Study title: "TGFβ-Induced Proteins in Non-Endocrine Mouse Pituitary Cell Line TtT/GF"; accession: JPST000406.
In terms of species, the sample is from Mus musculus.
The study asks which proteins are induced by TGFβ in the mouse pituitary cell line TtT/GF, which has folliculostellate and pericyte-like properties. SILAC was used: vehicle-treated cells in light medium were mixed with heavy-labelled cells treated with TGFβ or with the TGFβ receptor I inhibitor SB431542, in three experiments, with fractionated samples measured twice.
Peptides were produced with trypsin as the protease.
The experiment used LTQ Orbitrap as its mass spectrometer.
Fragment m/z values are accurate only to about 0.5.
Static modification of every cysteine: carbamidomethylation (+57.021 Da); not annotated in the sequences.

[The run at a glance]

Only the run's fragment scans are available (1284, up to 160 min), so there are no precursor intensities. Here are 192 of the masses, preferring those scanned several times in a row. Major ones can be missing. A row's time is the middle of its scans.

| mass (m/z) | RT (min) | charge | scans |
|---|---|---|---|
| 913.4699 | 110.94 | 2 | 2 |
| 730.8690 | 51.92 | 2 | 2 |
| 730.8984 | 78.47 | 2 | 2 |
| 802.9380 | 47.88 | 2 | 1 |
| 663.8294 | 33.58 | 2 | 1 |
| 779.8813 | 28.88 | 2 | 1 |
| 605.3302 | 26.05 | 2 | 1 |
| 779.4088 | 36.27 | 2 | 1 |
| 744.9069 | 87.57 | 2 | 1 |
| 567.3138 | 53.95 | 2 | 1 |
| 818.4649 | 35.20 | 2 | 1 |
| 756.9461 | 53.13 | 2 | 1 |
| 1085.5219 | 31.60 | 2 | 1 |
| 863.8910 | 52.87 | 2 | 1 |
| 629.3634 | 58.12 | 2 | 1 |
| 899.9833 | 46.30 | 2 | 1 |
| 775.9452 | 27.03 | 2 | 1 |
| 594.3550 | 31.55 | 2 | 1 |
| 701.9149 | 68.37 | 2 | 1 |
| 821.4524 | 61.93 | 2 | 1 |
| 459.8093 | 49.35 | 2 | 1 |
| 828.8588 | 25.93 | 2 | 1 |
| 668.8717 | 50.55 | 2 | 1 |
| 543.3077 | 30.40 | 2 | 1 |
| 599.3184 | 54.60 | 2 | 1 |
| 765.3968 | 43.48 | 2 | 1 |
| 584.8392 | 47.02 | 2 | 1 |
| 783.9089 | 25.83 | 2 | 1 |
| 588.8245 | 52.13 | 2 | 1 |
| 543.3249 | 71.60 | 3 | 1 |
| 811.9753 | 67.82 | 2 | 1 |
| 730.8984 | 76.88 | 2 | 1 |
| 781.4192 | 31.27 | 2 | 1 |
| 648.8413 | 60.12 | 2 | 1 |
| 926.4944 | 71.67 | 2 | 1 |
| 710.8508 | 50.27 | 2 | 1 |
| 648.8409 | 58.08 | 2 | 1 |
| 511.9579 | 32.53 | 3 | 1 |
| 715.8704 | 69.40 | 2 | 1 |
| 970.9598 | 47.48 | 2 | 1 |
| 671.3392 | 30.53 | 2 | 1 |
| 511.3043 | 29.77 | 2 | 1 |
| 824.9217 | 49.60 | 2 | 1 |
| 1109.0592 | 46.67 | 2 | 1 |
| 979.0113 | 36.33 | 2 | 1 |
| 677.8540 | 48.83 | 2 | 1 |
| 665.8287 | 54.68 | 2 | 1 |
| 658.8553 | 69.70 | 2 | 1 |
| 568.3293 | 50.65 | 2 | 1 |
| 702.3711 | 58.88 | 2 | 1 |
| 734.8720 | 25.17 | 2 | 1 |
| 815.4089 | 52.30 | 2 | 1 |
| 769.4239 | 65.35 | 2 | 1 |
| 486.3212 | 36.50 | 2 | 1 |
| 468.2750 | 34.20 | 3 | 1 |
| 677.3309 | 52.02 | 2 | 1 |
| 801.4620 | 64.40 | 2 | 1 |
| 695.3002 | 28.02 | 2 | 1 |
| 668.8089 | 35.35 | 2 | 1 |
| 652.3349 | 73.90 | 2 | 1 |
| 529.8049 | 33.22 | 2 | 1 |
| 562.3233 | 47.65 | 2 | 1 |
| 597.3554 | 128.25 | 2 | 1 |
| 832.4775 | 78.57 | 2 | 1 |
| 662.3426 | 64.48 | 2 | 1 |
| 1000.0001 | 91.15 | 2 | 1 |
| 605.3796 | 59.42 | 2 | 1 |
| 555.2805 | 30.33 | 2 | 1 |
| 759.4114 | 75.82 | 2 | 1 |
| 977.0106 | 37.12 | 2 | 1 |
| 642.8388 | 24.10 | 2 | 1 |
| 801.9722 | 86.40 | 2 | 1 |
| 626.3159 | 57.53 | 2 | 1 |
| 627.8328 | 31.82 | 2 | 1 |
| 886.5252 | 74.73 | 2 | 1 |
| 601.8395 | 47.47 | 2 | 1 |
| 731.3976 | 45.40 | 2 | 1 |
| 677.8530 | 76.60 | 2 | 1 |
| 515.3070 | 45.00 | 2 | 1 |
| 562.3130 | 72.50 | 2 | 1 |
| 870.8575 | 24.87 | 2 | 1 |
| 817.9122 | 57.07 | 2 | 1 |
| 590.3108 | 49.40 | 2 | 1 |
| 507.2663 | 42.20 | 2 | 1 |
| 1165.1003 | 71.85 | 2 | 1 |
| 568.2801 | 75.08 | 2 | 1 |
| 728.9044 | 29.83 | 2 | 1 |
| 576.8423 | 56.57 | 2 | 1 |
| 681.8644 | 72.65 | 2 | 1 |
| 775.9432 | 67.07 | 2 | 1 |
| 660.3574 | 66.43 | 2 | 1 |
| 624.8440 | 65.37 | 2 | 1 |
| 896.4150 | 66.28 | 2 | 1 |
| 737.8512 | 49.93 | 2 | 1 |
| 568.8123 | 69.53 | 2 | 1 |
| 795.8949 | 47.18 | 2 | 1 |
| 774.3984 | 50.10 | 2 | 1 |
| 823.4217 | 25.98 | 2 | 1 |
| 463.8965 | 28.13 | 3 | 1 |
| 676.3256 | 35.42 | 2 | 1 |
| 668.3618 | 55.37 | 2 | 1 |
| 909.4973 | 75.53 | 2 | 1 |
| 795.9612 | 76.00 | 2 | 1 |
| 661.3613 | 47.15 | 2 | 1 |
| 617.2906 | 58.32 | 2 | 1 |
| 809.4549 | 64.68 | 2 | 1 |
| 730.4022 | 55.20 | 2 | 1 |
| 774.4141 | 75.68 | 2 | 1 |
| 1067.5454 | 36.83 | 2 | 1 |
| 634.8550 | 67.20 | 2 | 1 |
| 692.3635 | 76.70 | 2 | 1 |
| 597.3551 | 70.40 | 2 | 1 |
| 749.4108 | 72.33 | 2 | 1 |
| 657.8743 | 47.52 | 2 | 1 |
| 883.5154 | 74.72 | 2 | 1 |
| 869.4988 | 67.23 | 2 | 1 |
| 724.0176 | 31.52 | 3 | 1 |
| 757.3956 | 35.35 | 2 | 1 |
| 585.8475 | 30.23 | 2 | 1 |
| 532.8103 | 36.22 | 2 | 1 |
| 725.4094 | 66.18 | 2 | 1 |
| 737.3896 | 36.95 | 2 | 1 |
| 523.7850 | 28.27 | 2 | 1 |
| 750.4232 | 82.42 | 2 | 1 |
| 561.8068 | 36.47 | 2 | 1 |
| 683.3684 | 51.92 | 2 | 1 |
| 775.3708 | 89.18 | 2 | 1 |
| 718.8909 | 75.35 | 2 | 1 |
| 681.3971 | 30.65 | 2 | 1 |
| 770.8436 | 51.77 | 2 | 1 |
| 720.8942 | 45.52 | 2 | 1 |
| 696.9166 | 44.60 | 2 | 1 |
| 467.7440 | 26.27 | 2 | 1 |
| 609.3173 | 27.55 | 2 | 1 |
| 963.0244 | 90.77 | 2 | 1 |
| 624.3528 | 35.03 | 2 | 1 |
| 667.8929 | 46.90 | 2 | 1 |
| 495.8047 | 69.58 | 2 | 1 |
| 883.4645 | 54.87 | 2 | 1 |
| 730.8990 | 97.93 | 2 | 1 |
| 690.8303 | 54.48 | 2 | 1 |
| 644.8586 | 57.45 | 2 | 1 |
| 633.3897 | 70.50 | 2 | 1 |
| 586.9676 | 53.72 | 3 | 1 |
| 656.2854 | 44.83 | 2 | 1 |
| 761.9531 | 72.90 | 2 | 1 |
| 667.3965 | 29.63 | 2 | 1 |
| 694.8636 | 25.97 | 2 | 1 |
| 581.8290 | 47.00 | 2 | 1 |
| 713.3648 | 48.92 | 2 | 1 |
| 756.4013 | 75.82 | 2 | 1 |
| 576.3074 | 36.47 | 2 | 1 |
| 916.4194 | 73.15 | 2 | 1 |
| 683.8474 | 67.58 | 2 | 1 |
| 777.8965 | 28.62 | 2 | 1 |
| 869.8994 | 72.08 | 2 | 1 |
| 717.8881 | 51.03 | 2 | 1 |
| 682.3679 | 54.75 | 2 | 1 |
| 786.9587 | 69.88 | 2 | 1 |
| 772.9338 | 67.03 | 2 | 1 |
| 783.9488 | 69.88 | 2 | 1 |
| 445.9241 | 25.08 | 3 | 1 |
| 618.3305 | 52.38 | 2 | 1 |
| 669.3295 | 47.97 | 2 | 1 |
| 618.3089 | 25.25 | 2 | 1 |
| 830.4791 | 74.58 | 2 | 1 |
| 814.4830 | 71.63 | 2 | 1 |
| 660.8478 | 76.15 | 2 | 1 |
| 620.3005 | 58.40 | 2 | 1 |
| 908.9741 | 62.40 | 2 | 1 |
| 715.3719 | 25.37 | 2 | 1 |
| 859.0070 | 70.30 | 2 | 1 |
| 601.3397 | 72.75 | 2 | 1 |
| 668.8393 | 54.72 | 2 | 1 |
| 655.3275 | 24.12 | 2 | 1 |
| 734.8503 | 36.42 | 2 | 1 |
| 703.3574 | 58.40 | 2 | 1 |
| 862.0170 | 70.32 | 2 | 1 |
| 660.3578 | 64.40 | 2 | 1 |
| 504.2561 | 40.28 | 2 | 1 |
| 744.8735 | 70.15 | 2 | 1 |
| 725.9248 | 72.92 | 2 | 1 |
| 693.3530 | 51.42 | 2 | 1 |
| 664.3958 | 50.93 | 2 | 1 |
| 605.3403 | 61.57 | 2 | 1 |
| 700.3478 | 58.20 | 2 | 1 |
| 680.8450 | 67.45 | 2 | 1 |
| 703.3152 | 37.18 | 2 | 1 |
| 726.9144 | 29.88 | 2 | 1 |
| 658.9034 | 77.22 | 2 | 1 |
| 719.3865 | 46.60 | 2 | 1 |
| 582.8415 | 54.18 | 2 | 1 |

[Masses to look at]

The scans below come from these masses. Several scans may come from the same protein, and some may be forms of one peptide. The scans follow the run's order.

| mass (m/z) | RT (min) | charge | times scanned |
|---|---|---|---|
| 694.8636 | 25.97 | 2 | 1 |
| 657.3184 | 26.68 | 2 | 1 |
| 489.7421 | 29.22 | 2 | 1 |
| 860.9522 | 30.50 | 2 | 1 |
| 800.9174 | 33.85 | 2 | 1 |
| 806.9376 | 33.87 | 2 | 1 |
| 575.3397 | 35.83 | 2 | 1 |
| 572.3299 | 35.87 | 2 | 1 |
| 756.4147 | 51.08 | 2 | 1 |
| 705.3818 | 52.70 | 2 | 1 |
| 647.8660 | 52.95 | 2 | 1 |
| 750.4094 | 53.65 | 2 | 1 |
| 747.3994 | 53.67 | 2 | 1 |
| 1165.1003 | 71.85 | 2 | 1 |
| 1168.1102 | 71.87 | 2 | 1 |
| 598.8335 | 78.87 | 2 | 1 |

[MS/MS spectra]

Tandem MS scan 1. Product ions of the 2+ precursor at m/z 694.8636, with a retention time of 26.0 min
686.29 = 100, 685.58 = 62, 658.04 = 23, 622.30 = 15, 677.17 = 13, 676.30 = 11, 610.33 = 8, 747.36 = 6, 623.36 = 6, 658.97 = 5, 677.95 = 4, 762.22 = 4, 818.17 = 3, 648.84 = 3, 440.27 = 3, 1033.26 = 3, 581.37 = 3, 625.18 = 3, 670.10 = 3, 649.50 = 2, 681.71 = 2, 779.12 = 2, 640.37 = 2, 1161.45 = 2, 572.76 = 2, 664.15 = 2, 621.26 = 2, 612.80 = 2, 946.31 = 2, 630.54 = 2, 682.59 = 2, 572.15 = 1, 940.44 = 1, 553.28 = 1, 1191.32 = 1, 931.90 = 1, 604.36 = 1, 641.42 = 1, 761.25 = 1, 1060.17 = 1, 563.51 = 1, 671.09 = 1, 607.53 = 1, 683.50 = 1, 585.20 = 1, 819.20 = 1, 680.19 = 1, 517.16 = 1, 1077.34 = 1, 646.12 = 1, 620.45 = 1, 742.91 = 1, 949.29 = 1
ID: QVQSQAHGLQMR[Label:13C(6)] - 99%
Fragment ions:
y3: 440.27
y5: 610.33
y6: 747.36
y9: 1033.26
y10++: 581.37
b7: 779.12
b6-NH3: 625.18
b7-NH3: 762.22
y11-H2O++ or y11-NH3++: 622.30
parent-H2O++: 685.58

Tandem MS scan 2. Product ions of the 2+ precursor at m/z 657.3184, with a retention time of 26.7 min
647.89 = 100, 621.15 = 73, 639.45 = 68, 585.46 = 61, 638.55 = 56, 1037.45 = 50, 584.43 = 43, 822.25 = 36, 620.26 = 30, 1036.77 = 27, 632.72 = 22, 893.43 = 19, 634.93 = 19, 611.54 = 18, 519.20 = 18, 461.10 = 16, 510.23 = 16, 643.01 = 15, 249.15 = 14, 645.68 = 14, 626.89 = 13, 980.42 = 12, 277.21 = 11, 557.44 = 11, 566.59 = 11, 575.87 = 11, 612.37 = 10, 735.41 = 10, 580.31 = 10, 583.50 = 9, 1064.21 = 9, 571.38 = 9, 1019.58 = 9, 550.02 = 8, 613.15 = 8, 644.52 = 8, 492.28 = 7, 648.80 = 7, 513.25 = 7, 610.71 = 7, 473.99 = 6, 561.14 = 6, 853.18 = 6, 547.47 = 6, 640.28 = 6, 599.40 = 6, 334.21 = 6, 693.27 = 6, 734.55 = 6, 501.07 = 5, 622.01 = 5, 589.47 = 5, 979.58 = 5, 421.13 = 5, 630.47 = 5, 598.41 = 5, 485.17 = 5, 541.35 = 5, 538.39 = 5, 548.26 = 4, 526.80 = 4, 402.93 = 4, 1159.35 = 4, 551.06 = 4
ID: YLGSASNCPNPK[Label:13C(6)] - 99%
Fragment ions:
y4: 461.10
y5: 621.15
y6: 735.41
y7: 822.25
y8: 893.43
y9: 980.42
y10: 1037.45
y10++: 519.20
y11++: 575.87
b2: 277.21
b3: 334.21
b4: 421.13
b5: 492.28
b7: 693.27
b8: 853.18
b10: 1064.21
b6-H2O: 561.14
a2: 249.15
parent-H2O++: 647.89
y5 isotope: 622.01

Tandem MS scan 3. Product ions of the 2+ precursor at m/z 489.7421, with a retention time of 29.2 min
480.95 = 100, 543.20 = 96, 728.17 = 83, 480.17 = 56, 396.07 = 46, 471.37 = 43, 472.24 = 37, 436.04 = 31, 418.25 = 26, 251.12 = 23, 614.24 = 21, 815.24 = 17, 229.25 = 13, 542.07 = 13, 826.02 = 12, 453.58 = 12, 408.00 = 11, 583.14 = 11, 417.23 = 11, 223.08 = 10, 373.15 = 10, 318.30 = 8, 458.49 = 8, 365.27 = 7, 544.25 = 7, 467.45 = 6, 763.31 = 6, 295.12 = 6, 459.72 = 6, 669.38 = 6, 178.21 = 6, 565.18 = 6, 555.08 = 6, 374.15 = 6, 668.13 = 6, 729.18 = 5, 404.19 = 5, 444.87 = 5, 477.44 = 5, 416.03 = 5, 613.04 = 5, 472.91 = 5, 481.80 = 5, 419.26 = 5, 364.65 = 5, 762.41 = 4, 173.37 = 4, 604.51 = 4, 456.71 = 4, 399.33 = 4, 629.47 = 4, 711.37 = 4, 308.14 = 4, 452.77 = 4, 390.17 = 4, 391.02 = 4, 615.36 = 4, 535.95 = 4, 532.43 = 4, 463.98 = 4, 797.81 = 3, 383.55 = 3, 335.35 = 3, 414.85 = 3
ID: YSNAFTNR[Label:13C(6)] - 99%
Fragment ions:
y2: 295.12
y3: 396.07
y4: 543.20
y5: 614.24
y6: 728.17
y7: 815.24
b2: 251.12
b4: 436.04
b5: 583.14
b4-H2O: 418.25
b5-H2O: 565.18
a2: 223.08
y7++ or a4: 408.00
parent-H2O++: 480.95
b4-H2O isotope: 419.26
y4 isotope: 544.25
y5 isotope: 615.36
y6 isotope: 729.18

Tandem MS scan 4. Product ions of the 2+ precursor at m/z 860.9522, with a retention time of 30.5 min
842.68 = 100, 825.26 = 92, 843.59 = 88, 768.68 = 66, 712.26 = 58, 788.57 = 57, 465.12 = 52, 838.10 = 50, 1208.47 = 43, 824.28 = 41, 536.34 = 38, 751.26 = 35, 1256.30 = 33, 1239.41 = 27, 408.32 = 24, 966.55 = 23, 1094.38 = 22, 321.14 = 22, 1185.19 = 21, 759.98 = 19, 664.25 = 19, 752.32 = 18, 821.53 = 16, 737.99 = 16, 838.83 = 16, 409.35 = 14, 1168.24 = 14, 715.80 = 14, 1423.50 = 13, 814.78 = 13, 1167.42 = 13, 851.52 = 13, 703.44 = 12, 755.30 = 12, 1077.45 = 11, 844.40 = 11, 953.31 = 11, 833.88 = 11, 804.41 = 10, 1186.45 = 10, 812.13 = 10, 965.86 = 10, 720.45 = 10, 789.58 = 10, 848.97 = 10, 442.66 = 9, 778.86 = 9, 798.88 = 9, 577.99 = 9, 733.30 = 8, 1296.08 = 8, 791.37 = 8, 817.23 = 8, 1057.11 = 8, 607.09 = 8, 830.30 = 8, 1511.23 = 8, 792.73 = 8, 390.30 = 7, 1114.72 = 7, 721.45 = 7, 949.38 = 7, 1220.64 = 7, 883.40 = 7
ID: LALSQNQQSSGAAGPTGK[Label:13C(6)] - 99%
Fragment ions:
y4: 408.32
y5: 465.12
y6: 536.34
y7: 607.09
y8: 664.25
y9: 751.26
y10: 838.10
y11: 966.55
y12: 1094.38
y13: 1208.47
y15: 1423.50
y15++: 712.26
y16++: 768.68
y17++: 804.41
b7: 755.30
b8: 883.40
b13: 1256.30
y4-H2O: 390.30
y9-H2O: 733.30
y11-NH3: 949.38
y12-NH3: 1077.45
b9-NH3: 953.31
b12-H2O: 1167.42
b13-NH3: 1239.41
y9 isotope: 752.32

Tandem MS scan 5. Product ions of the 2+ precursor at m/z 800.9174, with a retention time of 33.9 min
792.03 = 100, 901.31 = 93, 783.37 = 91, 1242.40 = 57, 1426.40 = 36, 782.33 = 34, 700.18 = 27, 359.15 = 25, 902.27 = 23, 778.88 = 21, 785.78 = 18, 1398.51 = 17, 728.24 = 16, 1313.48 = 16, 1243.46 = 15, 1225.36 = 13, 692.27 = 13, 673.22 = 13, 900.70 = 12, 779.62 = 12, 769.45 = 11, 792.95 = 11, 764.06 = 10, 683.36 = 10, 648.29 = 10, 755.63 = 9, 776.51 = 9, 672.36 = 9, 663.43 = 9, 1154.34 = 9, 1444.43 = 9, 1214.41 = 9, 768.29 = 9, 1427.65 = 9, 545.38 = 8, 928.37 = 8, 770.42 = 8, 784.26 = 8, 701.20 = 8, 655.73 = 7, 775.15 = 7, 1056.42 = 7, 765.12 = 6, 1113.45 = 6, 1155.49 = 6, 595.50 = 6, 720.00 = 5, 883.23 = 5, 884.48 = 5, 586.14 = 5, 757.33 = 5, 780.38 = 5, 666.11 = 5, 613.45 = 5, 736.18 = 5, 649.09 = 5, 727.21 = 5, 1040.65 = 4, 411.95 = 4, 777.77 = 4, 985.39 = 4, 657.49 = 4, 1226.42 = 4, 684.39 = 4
ID: SIGTANRPMGAGEALR - 99%
Fragment ions:
y5: 545.38
y7: 673.22
y9: 901.31
y11++: 586.14
y15++: 757.33
b7: 700.18
b9: 928.37
b10: 985.39
b11: 1056.42
b12: 1113.45
b14: 1313.48
b15: 1426.40
y9-H2O: 883.23
y13-H2O++: 663.43
b5-H2O: 411.95
b7-NH3: 683.36
a13: 1214.41
y3 or b4: 359.15
y13++ or a7: 672.36
b13-NH3 or y12-NH3: 1225.36
y12 or b13: 1242.40
parent-H2O++: 792.03
b7-NH3 isotope: 684.39
b7 isotope: 701.20
y9 isotope: 902.27

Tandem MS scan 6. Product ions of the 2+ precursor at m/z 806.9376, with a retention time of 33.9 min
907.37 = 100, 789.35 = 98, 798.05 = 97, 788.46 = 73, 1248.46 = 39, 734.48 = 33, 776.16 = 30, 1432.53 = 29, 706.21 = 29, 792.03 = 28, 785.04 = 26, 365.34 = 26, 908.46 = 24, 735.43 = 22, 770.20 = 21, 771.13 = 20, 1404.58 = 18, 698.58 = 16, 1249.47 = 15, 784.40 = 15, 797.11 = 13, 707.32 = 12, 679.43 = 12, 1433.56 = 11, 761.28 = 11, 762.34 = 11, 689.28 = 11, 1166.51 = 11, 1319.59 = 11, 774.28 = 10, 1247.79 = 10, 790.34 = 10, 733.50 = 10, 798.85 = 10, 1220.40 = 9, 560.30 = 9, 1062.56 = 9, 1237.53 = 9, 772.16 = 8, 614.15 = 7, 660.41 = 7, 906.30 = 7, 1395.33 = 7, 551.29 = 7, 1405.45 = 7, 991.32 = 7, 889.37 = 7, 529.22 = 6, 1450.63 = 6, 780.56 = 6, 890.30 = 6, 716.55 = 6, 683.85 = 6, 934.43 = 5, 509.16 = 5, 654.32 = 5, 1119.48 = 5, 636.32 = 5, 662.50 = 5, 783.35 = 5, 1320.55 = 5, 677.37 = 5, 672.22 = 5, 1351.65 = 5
ID: SIGTANR[Label:13C(6)]PMGAGEALR[Label:13C(6)] - 99%
Fragment ions:
y3: 365.34
y5: 551.29
y7: 679.43
y9: 907.37
b7: 706.21
b9: 934.43
b10: 991.32
b11: 1062.56
b12: 1119.48
b12++: 560.30
b13: 1248.46
b14: 1319.59
b15: 1432.53
y9-H2O: 889.37
y11-NH3: 1166.51
y12-NH3: 1237.53
b7-NH3: 689.28
a9: 906.30
a15: 1404.58
parent-H2O++: 798.05
b7 isotope: 707.32
y9 isotope: 908.46
b13 isotope: 1249.47
b14 isotope: 1320.55
b15 isotope: 1433.56

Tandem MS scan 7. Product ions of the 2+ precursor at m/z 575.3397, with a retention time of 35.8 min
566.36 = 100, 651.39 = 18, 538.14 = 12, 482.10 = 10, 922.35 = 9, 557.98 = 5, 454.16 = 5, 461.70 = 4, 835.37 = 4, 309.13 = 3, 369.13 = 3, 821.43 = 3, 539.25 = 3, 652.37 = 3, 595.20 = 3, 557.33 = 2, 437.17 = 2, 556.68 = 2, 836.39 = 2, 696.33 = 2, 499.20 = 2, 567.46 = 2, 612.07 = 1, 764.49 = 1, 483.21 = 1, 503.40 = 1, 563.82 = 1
ID: QVTGIITQGAR[Label:13C(6)] - 99%
Fragment ions:
y3: 309.13
y4: 437.17
y5: 538.14
y6: 651.39
y8: 821.43
y9: 922.35
y9++: 461.70
b5: 499.20
b4-NH3: 369.13
b5-NH3: 482.10
b6-NH3: 595.20
parent-H2O++: 566.36
b5-NH3 isotope: 483.21
y5 isotope: 539.25
y6 isotope: 652.37

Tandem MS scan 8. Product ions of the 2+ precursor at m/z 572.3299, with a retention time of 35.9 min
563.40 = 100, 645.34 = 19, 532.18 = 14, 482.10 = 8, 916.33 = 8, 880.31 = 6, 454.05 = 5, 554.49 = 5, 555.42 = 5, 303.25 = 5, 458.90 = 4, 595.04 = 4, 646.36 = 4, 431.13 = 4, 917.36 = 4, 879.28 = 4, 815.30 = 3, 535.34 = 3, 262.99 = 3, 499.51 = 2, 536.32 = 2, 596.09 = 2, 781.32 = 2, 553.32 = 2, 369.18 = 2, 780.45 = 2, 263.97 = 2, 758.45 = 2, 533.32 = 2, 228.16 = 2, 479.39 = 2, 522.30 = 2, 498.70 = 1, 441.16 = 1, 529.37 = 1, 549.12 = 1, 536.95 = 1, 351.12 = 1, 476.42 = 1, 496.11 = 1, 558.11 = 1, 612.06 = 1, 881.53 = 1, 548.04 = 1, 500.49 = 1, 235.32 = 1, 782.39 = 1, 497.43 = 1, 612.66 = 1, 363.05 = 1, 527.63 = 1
Against scan 7, this peptide measures about 6.02 Da lighter. Shifted by that mass: that scan's y3 to 303.25, y4 to 431.13, y5 to 532.18, y6 to 645.34, y8 to 815.30.
ID: QVTGIITQGAR - 99%
Fragment ions:
y3: 303.25
y4: 431.13
y5: 532.18
y6: 645.34
y8: 815.30
y9: 916.33
y9++: 458.90
b4-NH3: 369.18
b5-NH3: 482.10
b9-H2O: 880.31
parent-H2O++: 563.40
y5 isotope: 533.32
y6 isotope: 646.36
y9 isotope: 917.36

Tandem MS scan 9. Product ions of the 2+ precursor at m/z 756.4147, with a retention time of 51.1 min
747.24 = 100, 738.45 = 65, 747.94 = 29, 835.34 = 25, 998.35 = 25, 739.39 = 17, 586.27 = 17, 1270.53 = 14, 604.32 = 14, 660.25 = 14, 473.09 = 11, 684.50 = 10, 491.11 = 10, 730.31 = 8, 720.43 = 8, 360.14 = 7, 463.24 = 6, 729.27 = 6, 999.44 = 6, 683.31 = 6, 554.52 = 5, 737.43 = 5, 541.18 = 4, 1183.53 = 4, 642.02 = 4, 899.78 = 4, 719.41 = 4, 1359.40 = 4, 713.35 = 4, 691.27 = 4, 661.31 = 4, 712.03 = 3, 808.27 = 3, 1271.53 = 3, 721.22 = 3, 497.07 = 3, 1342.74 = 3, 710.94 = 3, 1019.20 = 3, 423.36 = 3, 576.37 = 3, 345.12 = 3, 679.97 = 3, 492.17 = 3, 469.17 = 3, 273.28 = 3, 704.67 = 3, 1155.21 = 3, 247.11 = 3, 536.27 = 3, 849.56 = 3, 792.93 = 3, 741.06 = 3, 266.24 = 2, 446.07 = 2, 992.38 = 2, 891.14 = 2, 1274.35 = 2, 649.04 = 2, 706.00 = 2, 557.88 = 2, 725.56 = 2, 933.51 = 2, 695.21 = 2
ID: QISGQYSGSPQLLK[Label:13C(6)] - 99%
Fragment ions:
y2: 266.24
y5: 604.32
y6: 691.27
y8: 835.34
y9: 998.35
y11: 1183.53
y12: 1270.53
y5-H2O: 586.27
y7-H2O: 730.31
b5-NH3: 497.07
b6-NH3: 660.25
y9-H2O++ or y9-NH3++: 491.11
parent-H2O++: 747.24
b6-NH3 isotope: 661.31
y9 isotope: 999.44
y12 isotope: 1271.53

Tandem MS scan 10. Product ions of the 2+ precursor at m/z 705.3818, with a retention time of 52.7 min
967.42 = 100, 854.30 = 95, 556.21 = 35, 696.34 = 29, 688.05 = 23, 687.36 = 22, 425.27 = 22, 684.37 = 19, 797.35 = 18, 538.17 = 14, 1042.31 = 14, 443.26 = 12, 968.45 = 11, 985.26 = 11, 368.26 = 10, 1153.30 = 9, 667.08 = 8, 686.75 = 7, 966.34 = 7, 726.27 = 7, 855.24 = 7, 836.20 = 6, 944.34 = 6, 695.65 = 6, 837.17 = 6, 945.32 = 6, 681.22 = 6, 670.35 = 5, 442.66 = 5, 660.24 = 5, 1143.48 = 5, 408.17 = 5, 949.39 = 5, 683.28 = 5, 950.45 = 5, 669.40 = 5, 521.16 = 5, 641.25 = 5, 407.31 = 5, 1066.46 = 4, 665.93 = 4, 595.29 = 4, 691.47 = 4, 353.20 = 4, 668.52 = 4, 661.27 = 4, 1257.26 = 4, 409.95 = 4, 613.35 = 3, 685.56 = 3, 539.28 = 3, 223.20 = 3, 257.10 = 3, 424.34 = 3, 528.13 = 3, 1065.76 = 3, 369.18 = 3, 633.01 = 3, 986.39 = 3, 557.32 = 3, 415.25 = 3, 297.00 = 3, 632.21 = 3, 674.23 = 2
ID: AGQSVIGLQMGTNK[Label:13C(6)] - 99%
Fragment ions:
y3: 368.26
y4: 425.27
y6: 684.37
y7: 797.35
y8: 854.30
y9: 967.42
y10: 1066.46
y11: 1153.30
b3: 257.10
b5: 443.26
b7: 613.35
b8: 726.27
b10: 985.26
b11: 1042.31
b12: 1143.48
y4-NH3: 408.17
y9-H2O: 949.39
b7-H2O: 595.29
a5: 415.25
a6: 528.13
b6-H2O or y5-H2O: 538.17
y5 or b6: 556.21
parent-H2O++: 696.34
y3 isotope: 369.18
y6 isotope: 685.56
y8 isotope: 855.24
b10 isotope: 986.39

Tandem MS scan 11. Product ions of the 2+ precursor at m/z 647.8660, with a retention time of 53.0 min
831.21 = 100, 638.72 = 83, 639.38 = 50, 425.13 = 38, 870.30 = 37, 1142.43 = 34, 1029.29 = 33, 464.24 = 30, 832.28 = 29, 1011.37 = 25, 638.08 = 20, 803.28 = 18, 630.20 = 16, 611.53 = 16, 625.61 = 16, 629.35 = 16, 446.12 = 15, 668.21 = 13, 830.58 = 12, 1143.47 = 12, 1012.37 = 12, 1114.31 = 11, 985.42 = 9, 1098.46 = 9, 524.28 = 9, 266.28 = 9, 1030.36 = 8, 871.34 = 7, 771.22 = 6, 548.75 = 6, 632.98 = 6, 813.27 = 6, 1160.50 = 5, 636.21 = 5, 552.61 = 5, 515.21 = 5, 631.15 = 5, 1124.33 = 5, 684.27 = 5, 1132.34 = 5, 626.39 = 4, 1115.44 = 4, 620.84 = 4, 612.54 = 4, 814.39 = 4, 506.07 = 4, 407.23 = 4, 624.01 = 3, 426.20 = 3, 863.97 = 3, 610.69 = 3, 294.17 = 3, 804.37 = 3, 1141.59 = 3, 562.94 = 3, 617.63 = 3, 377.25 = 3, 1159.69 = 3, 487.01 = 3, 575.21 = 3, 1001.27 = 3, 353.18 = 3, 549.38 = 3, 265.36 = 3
ID: R[Label:13C(6)]FDVSGYPTLK[Label:13C(6)] - 99%
Fragment ions:
y2: 266.28
y4: 464.24
y6: 684.27
y7: 771.22
y8: 870.30
y9: 985.42
y10: 1132.34
b3: 425.13
b4: 524.28
b6: 668.21
b7: 831.21
b9: 1029.29
b10: 1142.43
y4-H2O: 446.12
b4-H2O: 506.07
b7-H2O: 813.27
b9-H2O: 1011.37
b10-H2O: 1124.33
a7: 803.28
parent-H2O++: 638.72
b3 isotope: 426.20
b7 isotope: 832.28
y8 isotope: 871.34
b9 isotope: 1030.36
b10 isotope: 1143.47

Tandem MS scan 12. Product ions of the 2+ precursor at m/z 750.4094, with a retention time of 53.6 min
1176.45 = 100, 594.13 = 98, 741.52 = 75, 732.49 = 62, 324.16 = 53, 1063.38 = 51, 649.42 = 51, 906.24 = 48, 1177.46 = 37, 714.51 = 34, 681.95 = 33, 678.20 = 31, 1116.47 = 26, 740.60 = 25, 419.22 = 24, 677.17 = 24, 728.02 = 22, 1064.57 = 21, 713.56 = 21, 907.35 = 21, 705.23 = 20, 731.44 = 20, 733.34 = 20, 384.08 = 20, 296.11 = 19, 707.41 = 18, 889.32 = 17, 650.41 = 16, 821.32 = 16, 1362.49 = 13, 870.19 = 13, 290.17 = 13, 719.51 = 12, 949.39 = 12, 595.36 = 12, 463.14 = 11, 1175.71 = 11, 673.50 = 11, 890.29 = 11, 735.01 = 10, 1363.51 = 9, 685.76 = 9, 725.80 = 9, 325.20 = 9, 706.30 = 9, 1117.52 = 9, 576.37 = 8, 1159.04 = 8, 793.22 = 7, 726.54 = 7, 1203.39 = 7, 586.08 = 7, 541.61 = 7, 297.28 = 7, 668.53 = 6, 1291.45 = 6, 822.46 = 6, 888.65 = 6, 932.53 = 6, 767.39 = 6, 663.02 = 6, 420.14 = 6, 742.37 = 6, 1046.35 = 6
ID: HWLNQNLPISSGK[Label:13C(6)] - 99%
Fragment ions:
y4: 384.08
y6: 594.13
y8: 821.32
y9: 949.39
y10: 1063.38
y11: 1176.45
y12: 1362.49
y12++: 681.95
b2: 324.16
b6: 793.22
b7: 906.24
b9: 1116.47
b10: 1203.39
y10-NH3: 1046.35
b7-NH3: 889.32
a2: 296.11
parent-H2O++: 741.52
y8 isotope: 822.46
b7-NH3 isotope: 890.29
b7 isotope: 907.35
y10 isotope: 1064.57
b9 isotope: 1117.52
y11 isotope: 1177.46
y12 isotope: 1363.51

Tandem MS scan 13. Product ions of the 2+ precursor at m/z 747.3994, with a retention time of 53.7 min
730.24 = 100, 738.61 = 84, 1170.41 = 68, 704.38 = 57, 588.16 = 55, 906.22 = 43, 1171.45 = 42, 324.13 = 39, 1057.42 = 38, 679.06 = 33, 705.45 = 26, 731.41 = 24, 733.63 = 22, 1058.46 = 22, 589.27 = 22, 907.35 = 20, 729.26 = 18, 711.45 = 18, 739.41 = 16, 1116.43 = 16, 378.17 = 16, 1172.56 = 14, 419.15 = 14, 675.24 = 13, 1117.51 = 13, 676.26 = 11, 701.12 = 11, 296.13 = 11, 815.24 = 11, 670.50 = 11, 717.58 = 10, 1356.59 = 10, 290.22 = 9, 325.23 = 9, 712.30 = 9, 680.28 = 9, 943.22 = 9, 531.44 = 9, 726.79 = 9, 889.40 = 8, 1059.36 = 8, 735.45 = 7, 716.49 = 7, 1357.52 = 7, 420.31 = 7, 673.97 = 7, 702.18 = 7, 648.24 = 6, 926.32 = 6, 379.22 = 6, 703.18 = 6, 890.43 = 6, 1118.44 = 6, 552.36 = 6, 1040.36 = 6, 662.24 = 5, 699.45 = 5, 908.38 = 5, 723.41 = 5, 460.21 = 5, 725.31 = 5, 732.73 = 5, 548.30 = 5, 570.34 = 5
Against scan 12, this peptide measures about 6.02 Da lighter. Recurring here: scan 12's b2, b7 and b9. Shifted by that mass: scan 12's y4 to 378.17, y6 to 588.16, y8 to 815.24, y9 to 943.22, y10 to 1057.42.
ID: HWLNQNLPISSGK - 99%
Fragment ions:
y4: 378.17
y6: 588.16
y7: 701.12
y8: 815.24
y9: 943.22
y10: 1057.42
y11: 1170.41
y12: 1356.59
b2: 324.13
b7: 906.22
b9: 1116.43
y6-H2O: 570.34
y9-NH3: 926.32
y10-NH3: 1040.36
b3-H2O: 419.15
b5-NH3: 662.24
b7-NH3: 889.40
a2: 296.13
b5 or y12++: 679.06
parent-H2O++: 738.61
y6 isotope: 589.27
y7 isotope: 702.18
b7-NH3 isotope: 890.43
b7 isotope: 907.35
y10 isotope: 1058.46
b9 isotope: 1117.51
y11 isotope: 1171.45
y12 isotope: 1357.52

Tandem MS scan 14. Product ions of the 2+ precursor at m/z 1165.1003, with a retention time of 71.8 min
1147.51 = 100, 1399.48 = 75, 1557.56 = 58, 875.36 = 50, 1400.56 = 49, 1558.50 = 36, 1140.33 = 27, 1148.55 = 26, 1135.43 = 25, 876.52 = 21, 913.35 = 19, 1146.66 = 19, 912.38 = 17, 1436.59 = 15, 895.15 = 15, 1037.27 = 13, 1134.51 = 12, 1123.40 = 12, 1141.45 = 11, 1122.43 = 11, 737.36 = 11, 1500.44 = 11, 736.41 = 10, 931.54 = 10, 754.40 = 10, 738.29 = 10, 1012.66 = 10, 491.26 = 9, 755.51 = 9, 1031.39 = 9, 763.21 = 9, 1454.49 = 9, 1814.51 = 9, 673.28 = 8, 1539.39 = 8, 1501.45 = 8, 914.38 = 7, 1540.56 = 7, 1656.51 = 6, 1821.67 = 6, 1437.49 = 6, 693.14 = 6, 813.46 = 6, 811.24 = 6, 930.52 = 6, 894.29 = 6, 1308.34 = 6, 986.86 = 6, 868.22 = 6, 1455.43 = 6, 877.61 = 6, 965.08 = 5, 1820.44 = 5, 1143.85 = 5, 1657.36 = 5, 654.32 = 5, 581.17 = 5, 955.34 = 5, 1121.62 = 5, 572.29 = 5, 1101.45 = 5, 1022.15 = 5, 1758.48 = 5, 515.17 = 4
ID: WTNLGTVGTPMPAQPSTVSSGLK - 90%
Fragment ions:
y5: 491.26
y9: 875.36
y14: 1399.48
y15: 1500.44
y16: 1557.56
y17: 1656.51
y19: 1814.51
b4: 515.17
b9: 930.52
b14: 1454.49
y20-H2O++: 955.34
b8-H2O: 811.24
b9-H2O: 912.38
b9-NH3: 913.35
b11-H2O: 1140.33
b13-H2O: 1308.34
b14-H2O: 1436.59
y9 isotope: 876.52
b9-NH3 isotope: 914.38
b11-H2O isotope: 1141.45
y14 isotope: 1400.56
b14 isotope: 1455.43
y15 isotope: 1501.45
y16 isotope: 1558.50
y17 isotope: 1657.36

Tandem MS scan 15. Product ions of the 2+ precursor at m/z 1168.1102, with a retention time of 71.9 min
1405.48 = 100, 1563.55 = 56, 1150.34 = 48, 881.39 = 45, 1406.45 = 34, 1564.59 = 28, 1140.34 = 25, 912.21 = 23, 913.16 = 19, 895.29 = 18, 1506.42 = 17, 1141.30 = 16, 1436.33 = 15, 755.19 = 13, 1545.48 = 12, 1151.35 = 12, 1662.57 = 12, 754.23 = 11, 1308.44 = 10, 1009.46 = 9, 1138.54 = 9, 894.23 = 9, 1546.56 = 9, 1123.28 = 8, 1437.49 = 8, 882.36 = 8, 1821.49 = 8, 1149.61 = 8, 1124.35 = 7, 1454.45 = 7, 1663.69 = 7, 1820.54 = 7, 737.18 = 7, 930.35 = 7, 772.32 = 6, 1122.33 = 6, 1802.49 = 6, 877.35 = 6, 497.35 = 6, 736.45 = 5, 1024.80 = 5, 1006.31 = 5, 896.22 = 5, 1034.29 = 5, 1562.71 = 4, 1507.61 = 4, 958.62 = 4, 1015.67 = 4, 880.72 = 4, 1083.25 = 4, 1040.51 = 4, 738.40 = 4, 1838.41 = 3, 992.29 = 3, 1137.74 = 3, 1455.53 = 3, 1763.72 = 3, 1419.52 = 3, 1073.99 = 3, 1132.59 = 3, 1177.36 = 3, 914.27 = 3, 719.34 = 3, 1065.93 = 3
Against scan 14, the neutral mass is about 6.02 Da heavier. Recurring here: scan 14's b9 and b14. Moved by the same mass: that scan's y9 to 881.39, y14 to 1405.48, y15 to 1506.42, y16 to 1563.55, y17 to 1662.57.
ID: WTNLGTVGTPMPAQPSTVSSGLK[Label:13C(6)] - 99%
Fragment ions:
y9: 881.39
y10: 1009.46
y12: 1177.36
y13: 1308.44
y14: 1405.48
y15: 1506.42
y16: 1563.55
y17: 1662.57
y18: 1763.72
b7: 772.32
b9: 930.35
b14: 1454.45
y10-NH3: 992.29
y16-H2O: 1545.48
b7-H2O: 754.23
b7-NH3: 755.19
b9-H2O: 912.21
b11-H2O: 1140.34
b14-H2O: 1436.33
y9 isotope: 882.36
y14 isotope: 1406.45
b14 isotope: 1455.53
y15 isotope: 1507.61
y16-H2O isotope: 1546.56
y16 isotope: 1564.59
y17 isotope: 1663.69

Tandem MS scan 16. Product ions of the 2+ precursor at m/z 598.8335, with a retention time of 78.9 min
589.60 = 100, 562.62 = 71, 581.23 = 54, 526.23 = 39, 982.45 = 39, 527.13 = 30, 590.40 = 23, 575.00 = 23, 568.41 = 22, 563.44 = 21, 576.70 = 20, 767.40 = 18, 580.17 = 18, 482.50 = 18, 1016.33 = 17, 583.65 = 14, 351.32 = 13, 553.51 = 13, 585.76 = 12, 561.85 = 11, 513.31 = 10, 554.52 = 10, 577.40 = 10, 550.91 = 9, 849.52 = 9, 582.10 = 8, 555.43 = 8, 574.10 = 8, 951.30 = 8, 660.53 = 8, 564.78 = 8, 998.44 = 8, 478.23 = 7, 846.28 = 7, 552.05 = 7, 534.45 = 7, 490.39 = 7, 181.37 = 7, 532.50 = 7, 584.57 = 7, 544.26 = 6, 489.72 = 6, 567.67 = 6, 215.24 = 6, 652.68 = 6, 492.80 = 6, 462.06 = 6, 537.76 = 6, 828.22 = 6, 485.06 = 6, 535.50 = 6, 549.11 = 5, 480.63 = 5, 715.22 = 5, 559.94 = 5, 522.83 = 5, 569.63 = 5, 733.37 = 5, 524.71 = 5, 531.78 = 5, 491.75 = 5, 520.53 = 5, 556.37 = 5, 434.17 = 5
ID: TLSQWVMGIR[Label:13C(6)] - 99%
Fragment ions:
y3: 351.32
y5: 581.23
y6: 767.40
y8: 982.45
y8++: 491.75
b2: 215.24
b6: 715.22
b7: 846.28
b9: 1016.33
b7-H2O: 828.22
b9-H2O: 998.44
parent-H2O++: 589.60
y5 isotope: 582.10

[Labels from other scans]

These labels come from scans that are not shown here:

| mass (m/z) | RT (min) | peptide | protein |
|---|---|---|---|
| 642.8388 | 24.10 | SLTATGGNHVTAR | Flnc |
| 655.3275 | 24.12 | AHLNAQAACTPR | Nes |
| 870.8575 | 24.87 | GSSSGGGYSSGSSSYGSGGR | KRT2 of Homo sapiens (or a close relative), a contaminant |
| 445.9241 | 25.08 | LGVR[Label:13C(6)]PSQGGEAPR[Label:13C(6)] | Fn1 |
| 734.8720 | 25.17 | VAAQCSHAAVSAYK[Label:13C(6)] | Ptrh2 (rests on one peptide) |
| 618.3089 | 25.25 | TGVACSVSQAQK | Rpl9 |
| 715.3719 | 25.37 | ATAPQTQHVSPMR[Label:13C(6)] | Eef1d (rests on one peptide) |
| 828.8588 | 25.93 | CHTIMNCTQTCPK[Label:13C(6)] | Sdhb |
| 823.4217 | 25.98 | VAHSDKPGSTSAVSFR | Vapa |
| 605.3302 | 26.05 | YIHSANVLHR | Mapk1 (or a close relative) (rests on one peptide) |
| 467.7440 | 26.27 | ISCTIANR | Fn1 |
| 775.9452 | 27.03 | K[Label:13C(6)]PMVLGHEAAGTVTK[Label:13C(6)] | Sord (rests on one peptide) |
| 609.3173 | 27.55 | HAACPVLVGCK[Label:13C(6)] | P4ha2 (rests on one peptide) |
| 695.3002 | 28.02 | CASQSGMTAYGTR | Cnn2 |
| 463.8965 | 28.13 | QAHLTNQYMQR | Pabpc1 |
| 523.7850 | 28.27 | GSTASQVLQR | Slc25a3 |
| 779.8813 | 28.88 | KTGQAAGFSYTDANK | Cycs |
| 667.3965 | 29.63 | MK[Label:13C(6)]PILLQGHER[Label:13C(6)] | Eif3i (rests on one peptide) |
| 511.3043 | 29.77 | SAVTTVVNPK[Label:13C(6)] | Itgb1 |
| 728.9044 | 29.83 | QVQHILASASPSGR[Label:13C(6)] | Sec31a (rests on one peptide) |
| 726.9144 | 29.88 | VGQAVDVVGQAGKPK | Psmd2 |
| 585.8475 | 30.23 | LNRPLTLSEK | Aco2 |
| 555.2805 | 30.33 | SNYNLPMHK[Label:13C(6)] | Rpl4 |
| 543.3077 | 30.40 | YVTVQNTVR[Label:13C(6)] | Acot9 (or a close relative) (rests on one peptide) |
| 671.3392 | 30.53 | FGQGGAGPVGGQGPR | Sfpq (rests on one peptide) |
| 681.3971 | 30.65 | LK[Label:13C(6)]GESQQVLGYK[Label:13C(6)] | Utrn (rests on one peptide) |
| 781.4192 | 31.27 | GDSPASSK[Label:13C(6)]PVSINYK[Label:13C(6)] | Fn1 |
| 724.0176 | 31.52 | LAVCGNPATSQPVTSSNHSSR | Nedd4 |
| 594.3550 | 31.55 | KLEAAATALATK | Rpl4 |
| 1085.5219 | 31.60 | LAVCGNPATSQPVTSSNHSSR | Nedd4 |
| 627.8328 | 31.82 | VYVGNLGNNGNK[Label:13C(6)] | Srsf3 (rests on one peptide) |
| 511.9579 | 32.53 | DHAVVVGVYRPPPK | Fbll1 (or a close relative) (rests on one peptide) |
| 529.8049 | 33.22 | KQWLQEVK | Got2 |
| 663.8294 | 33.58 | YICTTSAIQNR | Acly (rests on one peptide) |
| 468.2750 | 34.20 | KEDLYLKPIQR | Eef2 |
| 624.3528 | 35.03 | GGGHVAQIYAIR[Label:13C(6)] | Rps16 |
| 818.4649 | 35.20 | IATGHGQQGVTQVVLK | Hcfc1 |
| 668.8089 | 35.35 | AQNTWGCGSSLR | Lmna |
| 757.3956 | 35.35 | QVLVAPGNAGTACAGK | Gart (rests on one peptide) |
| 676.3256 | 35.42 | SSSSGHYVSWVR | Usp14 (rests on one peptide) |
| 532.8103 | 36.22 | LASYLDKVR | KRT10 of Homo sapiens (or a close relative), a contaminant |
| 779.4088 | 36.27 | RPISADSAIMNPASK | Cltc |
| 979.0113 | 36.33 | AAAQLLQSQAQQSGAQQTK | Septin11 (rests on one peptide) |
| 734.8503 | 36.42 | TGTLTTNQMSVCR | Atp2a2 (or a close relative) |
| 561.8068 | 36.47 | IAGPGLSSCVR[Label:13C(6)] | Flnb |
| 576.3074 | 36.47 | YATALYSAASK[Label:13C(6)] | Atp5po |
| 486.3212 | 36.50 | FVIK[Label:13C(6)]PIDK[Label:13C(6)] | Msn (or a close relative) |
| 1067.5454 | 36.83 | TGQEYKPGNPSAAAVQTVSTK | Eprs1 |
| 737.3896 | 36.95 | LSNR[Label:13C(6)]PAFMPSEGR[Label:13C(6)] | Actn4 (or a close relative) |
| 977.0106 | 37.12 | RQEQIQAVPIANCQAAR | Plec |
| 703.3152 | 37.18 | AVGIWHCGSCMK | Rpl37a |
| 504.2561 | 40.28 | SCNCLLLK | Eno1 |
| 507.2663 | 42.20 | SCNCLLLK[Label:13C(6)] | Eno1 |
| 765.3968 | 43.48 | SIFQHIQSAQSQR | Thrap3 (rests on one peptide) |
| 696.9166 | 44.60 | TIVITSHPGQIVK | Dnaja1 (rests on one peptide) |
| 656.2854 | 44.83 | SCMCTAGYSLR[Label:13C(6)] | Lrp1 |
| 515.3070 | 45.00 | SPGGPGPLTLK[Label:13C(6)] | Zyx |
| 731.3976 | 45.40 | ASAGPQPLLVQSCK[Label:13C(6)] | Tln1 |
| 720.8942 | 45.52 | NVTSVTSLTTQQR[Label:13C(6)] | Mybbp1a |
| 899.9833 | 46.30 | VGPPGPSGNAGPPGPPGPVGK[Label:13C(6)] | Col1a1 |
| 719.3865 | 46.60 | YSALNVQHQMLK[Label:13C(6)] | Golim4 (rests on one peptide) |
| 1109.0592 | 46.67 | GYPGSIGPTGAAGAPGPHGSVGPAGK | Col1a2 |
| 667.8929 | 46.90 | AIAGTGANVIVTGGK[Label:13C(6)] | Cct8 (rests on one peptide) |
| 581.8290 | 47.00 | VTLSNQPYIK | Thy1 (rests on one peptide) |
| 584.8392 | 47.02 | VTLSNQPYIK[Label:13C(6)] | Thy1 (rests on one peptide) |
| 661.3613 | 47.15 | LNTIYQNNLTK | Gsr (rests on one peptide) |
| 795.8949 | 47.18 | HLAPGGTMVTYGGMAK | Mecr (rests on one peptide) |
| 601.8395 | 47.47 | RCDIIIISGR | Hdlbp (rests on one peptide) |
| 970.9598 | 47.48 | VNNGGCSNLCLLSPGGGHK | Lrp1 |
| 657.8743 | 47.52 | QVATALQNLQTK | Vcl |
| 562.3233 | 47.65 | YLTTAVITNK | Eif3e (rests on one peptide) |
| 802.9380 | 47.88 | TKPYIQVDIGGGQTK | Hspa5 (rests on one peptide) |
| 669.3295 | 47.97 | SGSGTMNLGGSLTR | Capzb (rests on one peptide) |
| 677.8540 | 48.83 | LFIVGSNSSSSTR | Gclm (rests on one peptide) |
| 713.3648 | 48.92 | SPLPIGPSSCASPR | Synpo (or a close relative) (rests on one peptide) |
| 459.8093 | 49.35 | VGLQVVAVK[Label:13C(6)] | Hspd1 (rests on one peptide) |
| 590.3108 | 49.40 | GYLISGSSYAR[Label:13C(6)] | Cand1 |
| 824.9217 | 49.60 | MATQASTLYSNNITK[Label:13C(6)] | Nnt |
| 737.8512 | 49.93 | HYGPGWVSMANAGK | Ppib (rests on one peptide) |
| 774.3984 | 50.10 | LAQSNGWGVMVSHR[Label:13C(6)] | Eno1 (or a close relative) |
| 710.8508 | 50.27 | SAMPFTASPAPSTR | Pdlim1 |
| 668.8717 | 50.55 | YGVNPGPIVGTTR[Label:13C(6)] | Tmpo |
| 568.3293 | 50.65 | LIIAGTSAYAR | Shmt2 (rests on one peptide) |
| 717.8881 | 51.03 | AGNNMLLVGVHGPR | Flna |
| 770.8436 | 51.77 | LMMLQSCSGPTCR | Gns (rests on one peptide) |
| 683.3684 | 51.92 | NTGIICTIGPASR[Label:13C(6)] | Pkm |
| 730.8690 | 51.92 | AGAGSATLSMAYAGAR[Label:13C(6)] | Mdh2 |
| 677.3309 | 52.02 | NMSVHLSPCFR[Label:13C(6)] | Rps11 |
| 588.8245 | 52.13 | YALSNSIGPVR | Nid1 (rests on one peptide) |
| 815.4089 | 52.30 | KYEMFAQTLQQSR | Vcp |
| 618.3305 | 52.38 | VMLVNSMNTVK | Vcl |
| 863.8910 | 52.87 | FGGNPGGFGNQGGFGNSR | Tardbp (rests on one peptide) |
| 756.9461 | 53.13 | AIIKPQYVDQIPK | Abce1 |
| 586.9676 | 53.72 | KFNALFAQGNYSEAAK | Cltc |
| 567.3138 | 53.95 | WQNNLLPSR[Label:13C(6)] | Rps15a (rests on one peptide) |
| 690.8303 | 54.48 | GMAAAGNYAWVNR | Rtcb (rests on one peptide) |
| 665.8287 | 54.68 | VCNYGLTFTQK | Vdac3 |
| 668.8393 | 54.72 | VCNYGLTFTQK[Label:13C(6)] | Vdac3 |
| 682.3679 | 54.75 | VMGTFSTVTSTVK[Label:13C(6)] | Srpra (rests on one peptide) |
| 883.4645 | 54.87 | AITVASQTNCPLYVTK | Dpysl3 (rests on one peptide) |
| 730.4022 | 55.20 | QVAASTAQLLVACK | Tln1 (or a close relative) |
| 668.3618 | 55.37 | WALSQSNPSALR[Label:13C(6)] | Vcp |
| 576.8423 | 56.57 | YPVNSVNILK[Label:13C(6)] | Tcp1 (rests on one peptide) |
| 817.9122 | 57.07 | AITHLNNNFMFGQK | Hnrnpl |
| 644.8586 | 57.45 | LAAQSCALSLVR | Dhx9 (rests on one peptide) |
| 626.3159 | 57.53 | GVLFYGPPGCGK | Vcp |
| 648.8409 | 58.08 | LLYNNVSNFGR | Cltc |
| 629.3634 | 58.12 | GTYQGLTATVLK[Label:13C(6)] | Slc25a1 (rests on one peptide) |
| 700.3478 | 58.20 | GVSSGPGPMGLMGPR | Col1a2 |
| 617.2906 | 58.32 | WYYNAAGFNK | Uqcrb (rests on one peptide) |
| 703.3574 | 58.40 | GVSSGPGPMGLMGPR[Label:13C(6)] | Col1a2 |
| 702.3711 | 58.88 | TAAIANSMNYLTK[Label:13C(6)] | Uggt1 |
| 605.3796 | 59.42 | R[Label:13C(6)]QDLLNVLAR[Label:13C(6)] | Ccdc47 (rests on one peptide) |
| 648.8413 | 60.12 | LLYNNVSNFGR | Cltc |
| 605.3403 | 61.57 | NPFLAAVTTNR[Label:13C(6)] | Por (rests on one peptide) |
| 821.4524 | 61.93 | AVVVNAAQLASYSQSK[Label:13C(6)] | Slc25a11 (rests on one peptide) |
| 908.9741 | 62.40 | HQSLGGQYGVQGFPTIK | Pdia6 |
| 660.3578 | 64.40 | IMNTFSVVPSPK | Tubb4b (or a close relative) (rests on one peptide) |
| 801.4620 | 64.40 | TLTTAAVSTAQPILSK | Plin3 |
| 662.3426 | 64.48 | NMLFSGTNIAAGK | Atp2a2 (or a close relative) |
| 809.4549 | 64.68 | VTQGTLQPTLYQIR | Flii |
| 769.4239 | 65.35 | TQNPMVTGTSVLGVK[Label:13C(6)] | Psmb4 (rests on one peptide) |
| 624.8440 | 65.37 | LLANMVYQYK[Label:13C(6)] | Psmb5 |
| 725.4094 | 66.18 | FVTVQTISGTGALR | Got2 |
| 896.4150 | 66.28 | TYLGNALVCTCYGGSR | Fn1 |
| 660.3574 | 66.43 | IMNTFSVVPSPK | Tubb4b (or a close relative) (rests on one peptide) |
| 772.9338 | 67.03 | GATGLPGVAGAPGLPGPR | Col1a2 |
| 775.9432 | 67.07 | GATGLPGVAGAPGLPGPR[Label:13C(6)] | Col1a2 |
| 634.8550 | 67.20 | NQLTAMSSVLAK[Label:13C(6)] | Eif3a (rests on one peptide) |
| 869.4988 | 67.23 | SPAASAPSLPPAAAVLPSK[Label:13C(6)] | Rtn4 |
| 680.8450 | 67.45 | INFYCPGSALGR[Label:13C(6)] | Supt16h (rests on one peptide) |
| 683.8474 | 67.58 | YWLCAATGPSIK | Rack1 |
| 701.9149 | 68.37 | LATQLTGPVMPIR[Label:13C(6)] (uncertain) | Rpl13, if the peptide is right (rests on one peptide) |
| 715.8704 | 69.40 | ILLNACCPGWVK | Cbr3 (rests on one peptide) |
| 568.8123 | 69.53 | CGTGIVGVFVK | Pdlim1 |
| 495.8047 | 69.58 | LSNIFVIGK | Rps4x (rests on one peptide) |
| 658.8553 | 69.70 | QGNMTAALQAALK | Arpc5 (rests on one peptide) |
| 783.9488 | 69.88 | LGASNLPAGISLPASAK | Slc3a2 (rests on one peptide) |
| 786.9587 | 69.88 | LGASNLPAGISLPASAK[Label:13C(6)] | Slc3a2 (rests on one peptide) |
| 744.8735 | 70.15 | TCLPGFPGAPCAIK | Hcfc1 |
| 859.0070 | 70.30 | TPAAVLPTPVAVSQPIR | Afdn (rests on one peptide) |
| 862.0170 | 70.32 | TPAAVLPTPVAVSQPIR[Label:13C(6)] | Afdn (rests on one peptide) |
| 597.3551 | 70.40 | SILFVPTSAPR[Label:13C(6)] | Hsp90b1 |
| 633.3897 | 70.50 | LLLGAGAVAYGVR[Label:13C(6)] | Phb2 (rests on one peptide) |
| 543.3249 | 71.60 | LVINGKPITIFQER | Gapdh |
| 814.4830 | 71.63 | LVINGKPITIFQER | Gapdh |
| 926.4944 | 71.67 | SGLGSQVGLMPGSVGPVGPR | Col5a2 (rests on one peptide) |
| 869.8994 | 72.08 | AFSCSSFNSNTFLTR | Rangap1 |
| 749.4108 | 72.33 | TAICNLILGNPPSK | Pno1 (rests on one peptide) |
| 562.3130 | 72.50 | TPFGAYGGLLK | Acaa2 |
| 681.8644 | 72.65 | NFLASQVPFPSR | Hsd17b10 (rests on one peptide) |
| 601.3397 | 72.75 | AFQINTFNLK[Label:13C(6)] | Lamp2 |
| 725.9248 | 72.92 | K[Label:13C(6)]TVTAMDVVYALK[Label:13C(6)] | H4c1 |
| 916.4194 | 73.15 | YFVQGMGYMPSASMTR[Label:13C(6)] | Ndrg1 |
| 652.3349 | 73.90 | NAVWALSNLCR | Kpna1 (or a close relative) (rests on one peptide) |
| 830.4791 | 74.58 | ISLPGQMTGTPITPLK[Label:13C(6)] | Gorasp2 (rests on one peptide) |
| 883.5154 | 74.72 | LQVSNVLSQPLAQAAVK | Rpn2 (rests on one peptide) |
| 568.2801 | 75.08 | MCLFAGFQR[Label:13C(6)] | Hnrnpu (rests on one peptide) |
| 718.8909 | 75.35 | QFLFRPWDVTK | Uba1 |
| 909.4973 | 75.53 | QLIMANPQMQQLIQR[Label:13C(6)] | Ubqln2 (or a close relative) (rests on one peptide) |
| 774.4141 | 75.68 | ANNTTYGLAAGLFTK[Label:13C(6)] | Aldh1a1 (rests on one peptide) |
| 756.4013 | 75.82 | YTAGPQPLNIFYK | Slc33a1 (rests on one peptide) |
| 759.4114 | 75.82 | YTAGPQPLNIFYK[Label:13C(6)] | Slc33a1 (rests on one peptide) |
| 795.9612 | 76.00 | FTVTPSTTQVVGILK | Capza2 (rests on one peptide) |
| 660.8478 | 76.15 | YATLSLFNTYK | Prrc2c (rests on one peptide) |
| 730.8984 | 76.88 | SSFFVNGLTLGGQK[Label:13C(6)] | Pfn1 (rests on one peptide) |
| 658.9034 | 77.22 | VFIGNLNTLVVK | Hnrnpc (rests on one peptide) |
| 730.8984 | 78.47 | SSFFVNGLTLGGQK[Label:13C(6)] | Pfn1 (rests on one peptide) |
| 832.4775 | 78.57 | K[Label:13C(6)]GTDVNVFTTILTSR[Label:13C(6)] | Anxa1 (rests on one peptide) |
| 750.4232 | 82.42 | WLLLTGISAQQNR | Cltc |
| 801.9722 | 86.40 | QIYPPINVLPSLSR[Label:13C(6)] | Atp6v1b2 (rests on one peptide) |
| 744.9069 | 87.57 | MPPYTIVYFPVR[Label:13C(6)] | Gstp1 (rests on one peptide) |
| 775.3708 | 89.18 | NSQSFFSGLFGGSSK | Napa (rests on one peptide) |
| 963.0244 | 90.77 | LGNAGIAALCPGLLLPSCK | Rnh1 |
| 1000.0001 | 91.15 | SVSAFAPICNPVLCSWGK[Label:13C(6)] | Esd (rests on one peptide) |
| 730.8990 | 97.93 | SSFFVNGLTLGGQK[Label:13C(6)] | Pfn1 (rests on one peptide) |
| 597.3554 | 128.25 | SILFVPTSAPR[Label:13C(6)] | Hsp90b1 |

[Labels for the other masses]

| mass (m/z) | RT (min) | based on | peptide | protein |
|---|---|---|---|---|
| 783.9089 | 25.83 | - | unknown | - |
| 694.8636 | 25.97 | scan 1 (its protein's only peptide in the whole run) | QVQSQAHGLQMR[Label:13C(6)] | Smc1a (rests on one peptide) |
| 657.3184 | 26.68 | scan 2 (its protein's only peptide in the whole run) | YLGSASNCPNPK[Label:13C(6)] | Lrrc58 (rests on one peptide) |
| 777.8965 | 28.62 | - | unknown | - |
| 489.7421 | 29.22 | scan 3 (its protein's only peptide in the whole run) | YSNAFTNR[Label:13C(6)] | Magt1 (rests on one peptide) |
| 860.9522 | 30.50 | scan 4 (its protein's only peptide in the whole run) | LALSQNQQSSGAAGPTGK[Label:13C(6)] | Luc7l3 (rests on one peptide) |
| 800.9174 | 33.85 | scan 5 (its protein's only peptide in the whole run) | SIGTANRPMGAGEALR | Ilf3 (rests on one peptide) |
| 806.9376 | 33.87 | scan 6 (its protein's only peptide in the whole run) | SIGTANR[Label:13C(6)]PMGAGEALR[Label:13C(6)] | Ilf3 (rests on one peptide) |
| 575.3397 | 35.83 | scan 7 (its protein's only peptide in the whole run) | QVTGIITQGAR[Label:13C(6)] | Mfge8 (rests on one peptide) |
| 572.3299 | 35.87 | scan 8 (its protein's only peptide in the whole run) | QVTGIITQGAR | Mfge8 (rests on one peptide) |
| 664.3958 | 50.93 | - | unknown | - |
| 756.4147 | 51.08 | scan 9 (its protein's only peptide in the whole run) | QISGQYSGSPQLLK[Label:13C(6)] | Dock7 (rests on one peptide) |
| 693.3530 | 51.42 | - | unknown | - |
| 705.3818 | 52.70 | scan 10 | AGQSVIGLQMGTNK[Label:13C(6)] | Cnn3 |
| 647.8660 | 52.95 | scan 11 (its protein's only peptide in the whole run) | R[Label:13C(6)]FDVSGYPTLK[Label:13C(6)] | Pdia4 (rests on one peptide) |
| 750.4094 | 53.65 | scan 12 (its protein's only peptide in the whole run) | HWLNQNLPISSGK[Label:13C(6)] | Mpst (rests on one peptide) |
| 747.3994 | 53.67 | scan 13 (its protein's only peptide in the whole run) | HWLNQNLPISSGK | Mpst (rests on one peptide) |
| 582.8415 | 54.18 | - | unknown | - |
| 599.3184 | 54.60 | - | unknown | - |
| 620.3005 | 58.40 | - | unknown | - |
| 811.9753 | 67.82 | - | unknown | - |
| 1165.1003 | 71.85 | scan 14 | WTNLGTVGTPMPAQPSTVSSGLK | Apbb1ip |
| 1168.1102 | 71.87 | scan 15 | WTNLGTVGTPMPAQPSTVSSGLK[Label:13C(6)] | Apbb1ip |
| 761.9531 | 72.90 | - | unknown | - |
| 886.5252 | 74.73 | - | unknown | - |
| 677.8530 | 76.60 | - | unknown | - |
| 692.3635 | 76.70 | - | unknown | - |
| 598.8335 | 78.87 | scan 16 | TLSQWVMGIR[Label:13C(6)] | Apbb1ip |
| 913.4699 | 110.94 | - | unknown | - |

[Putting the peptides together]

- Scans 14, 15 and 16: 2 peptides of Amyloid beta A4 precursor protein-binding family B member 1-interacting protein (Apbb1ip, Q8R5A3). These scans cover residues 409-418 and 443-465 of its 670 residues.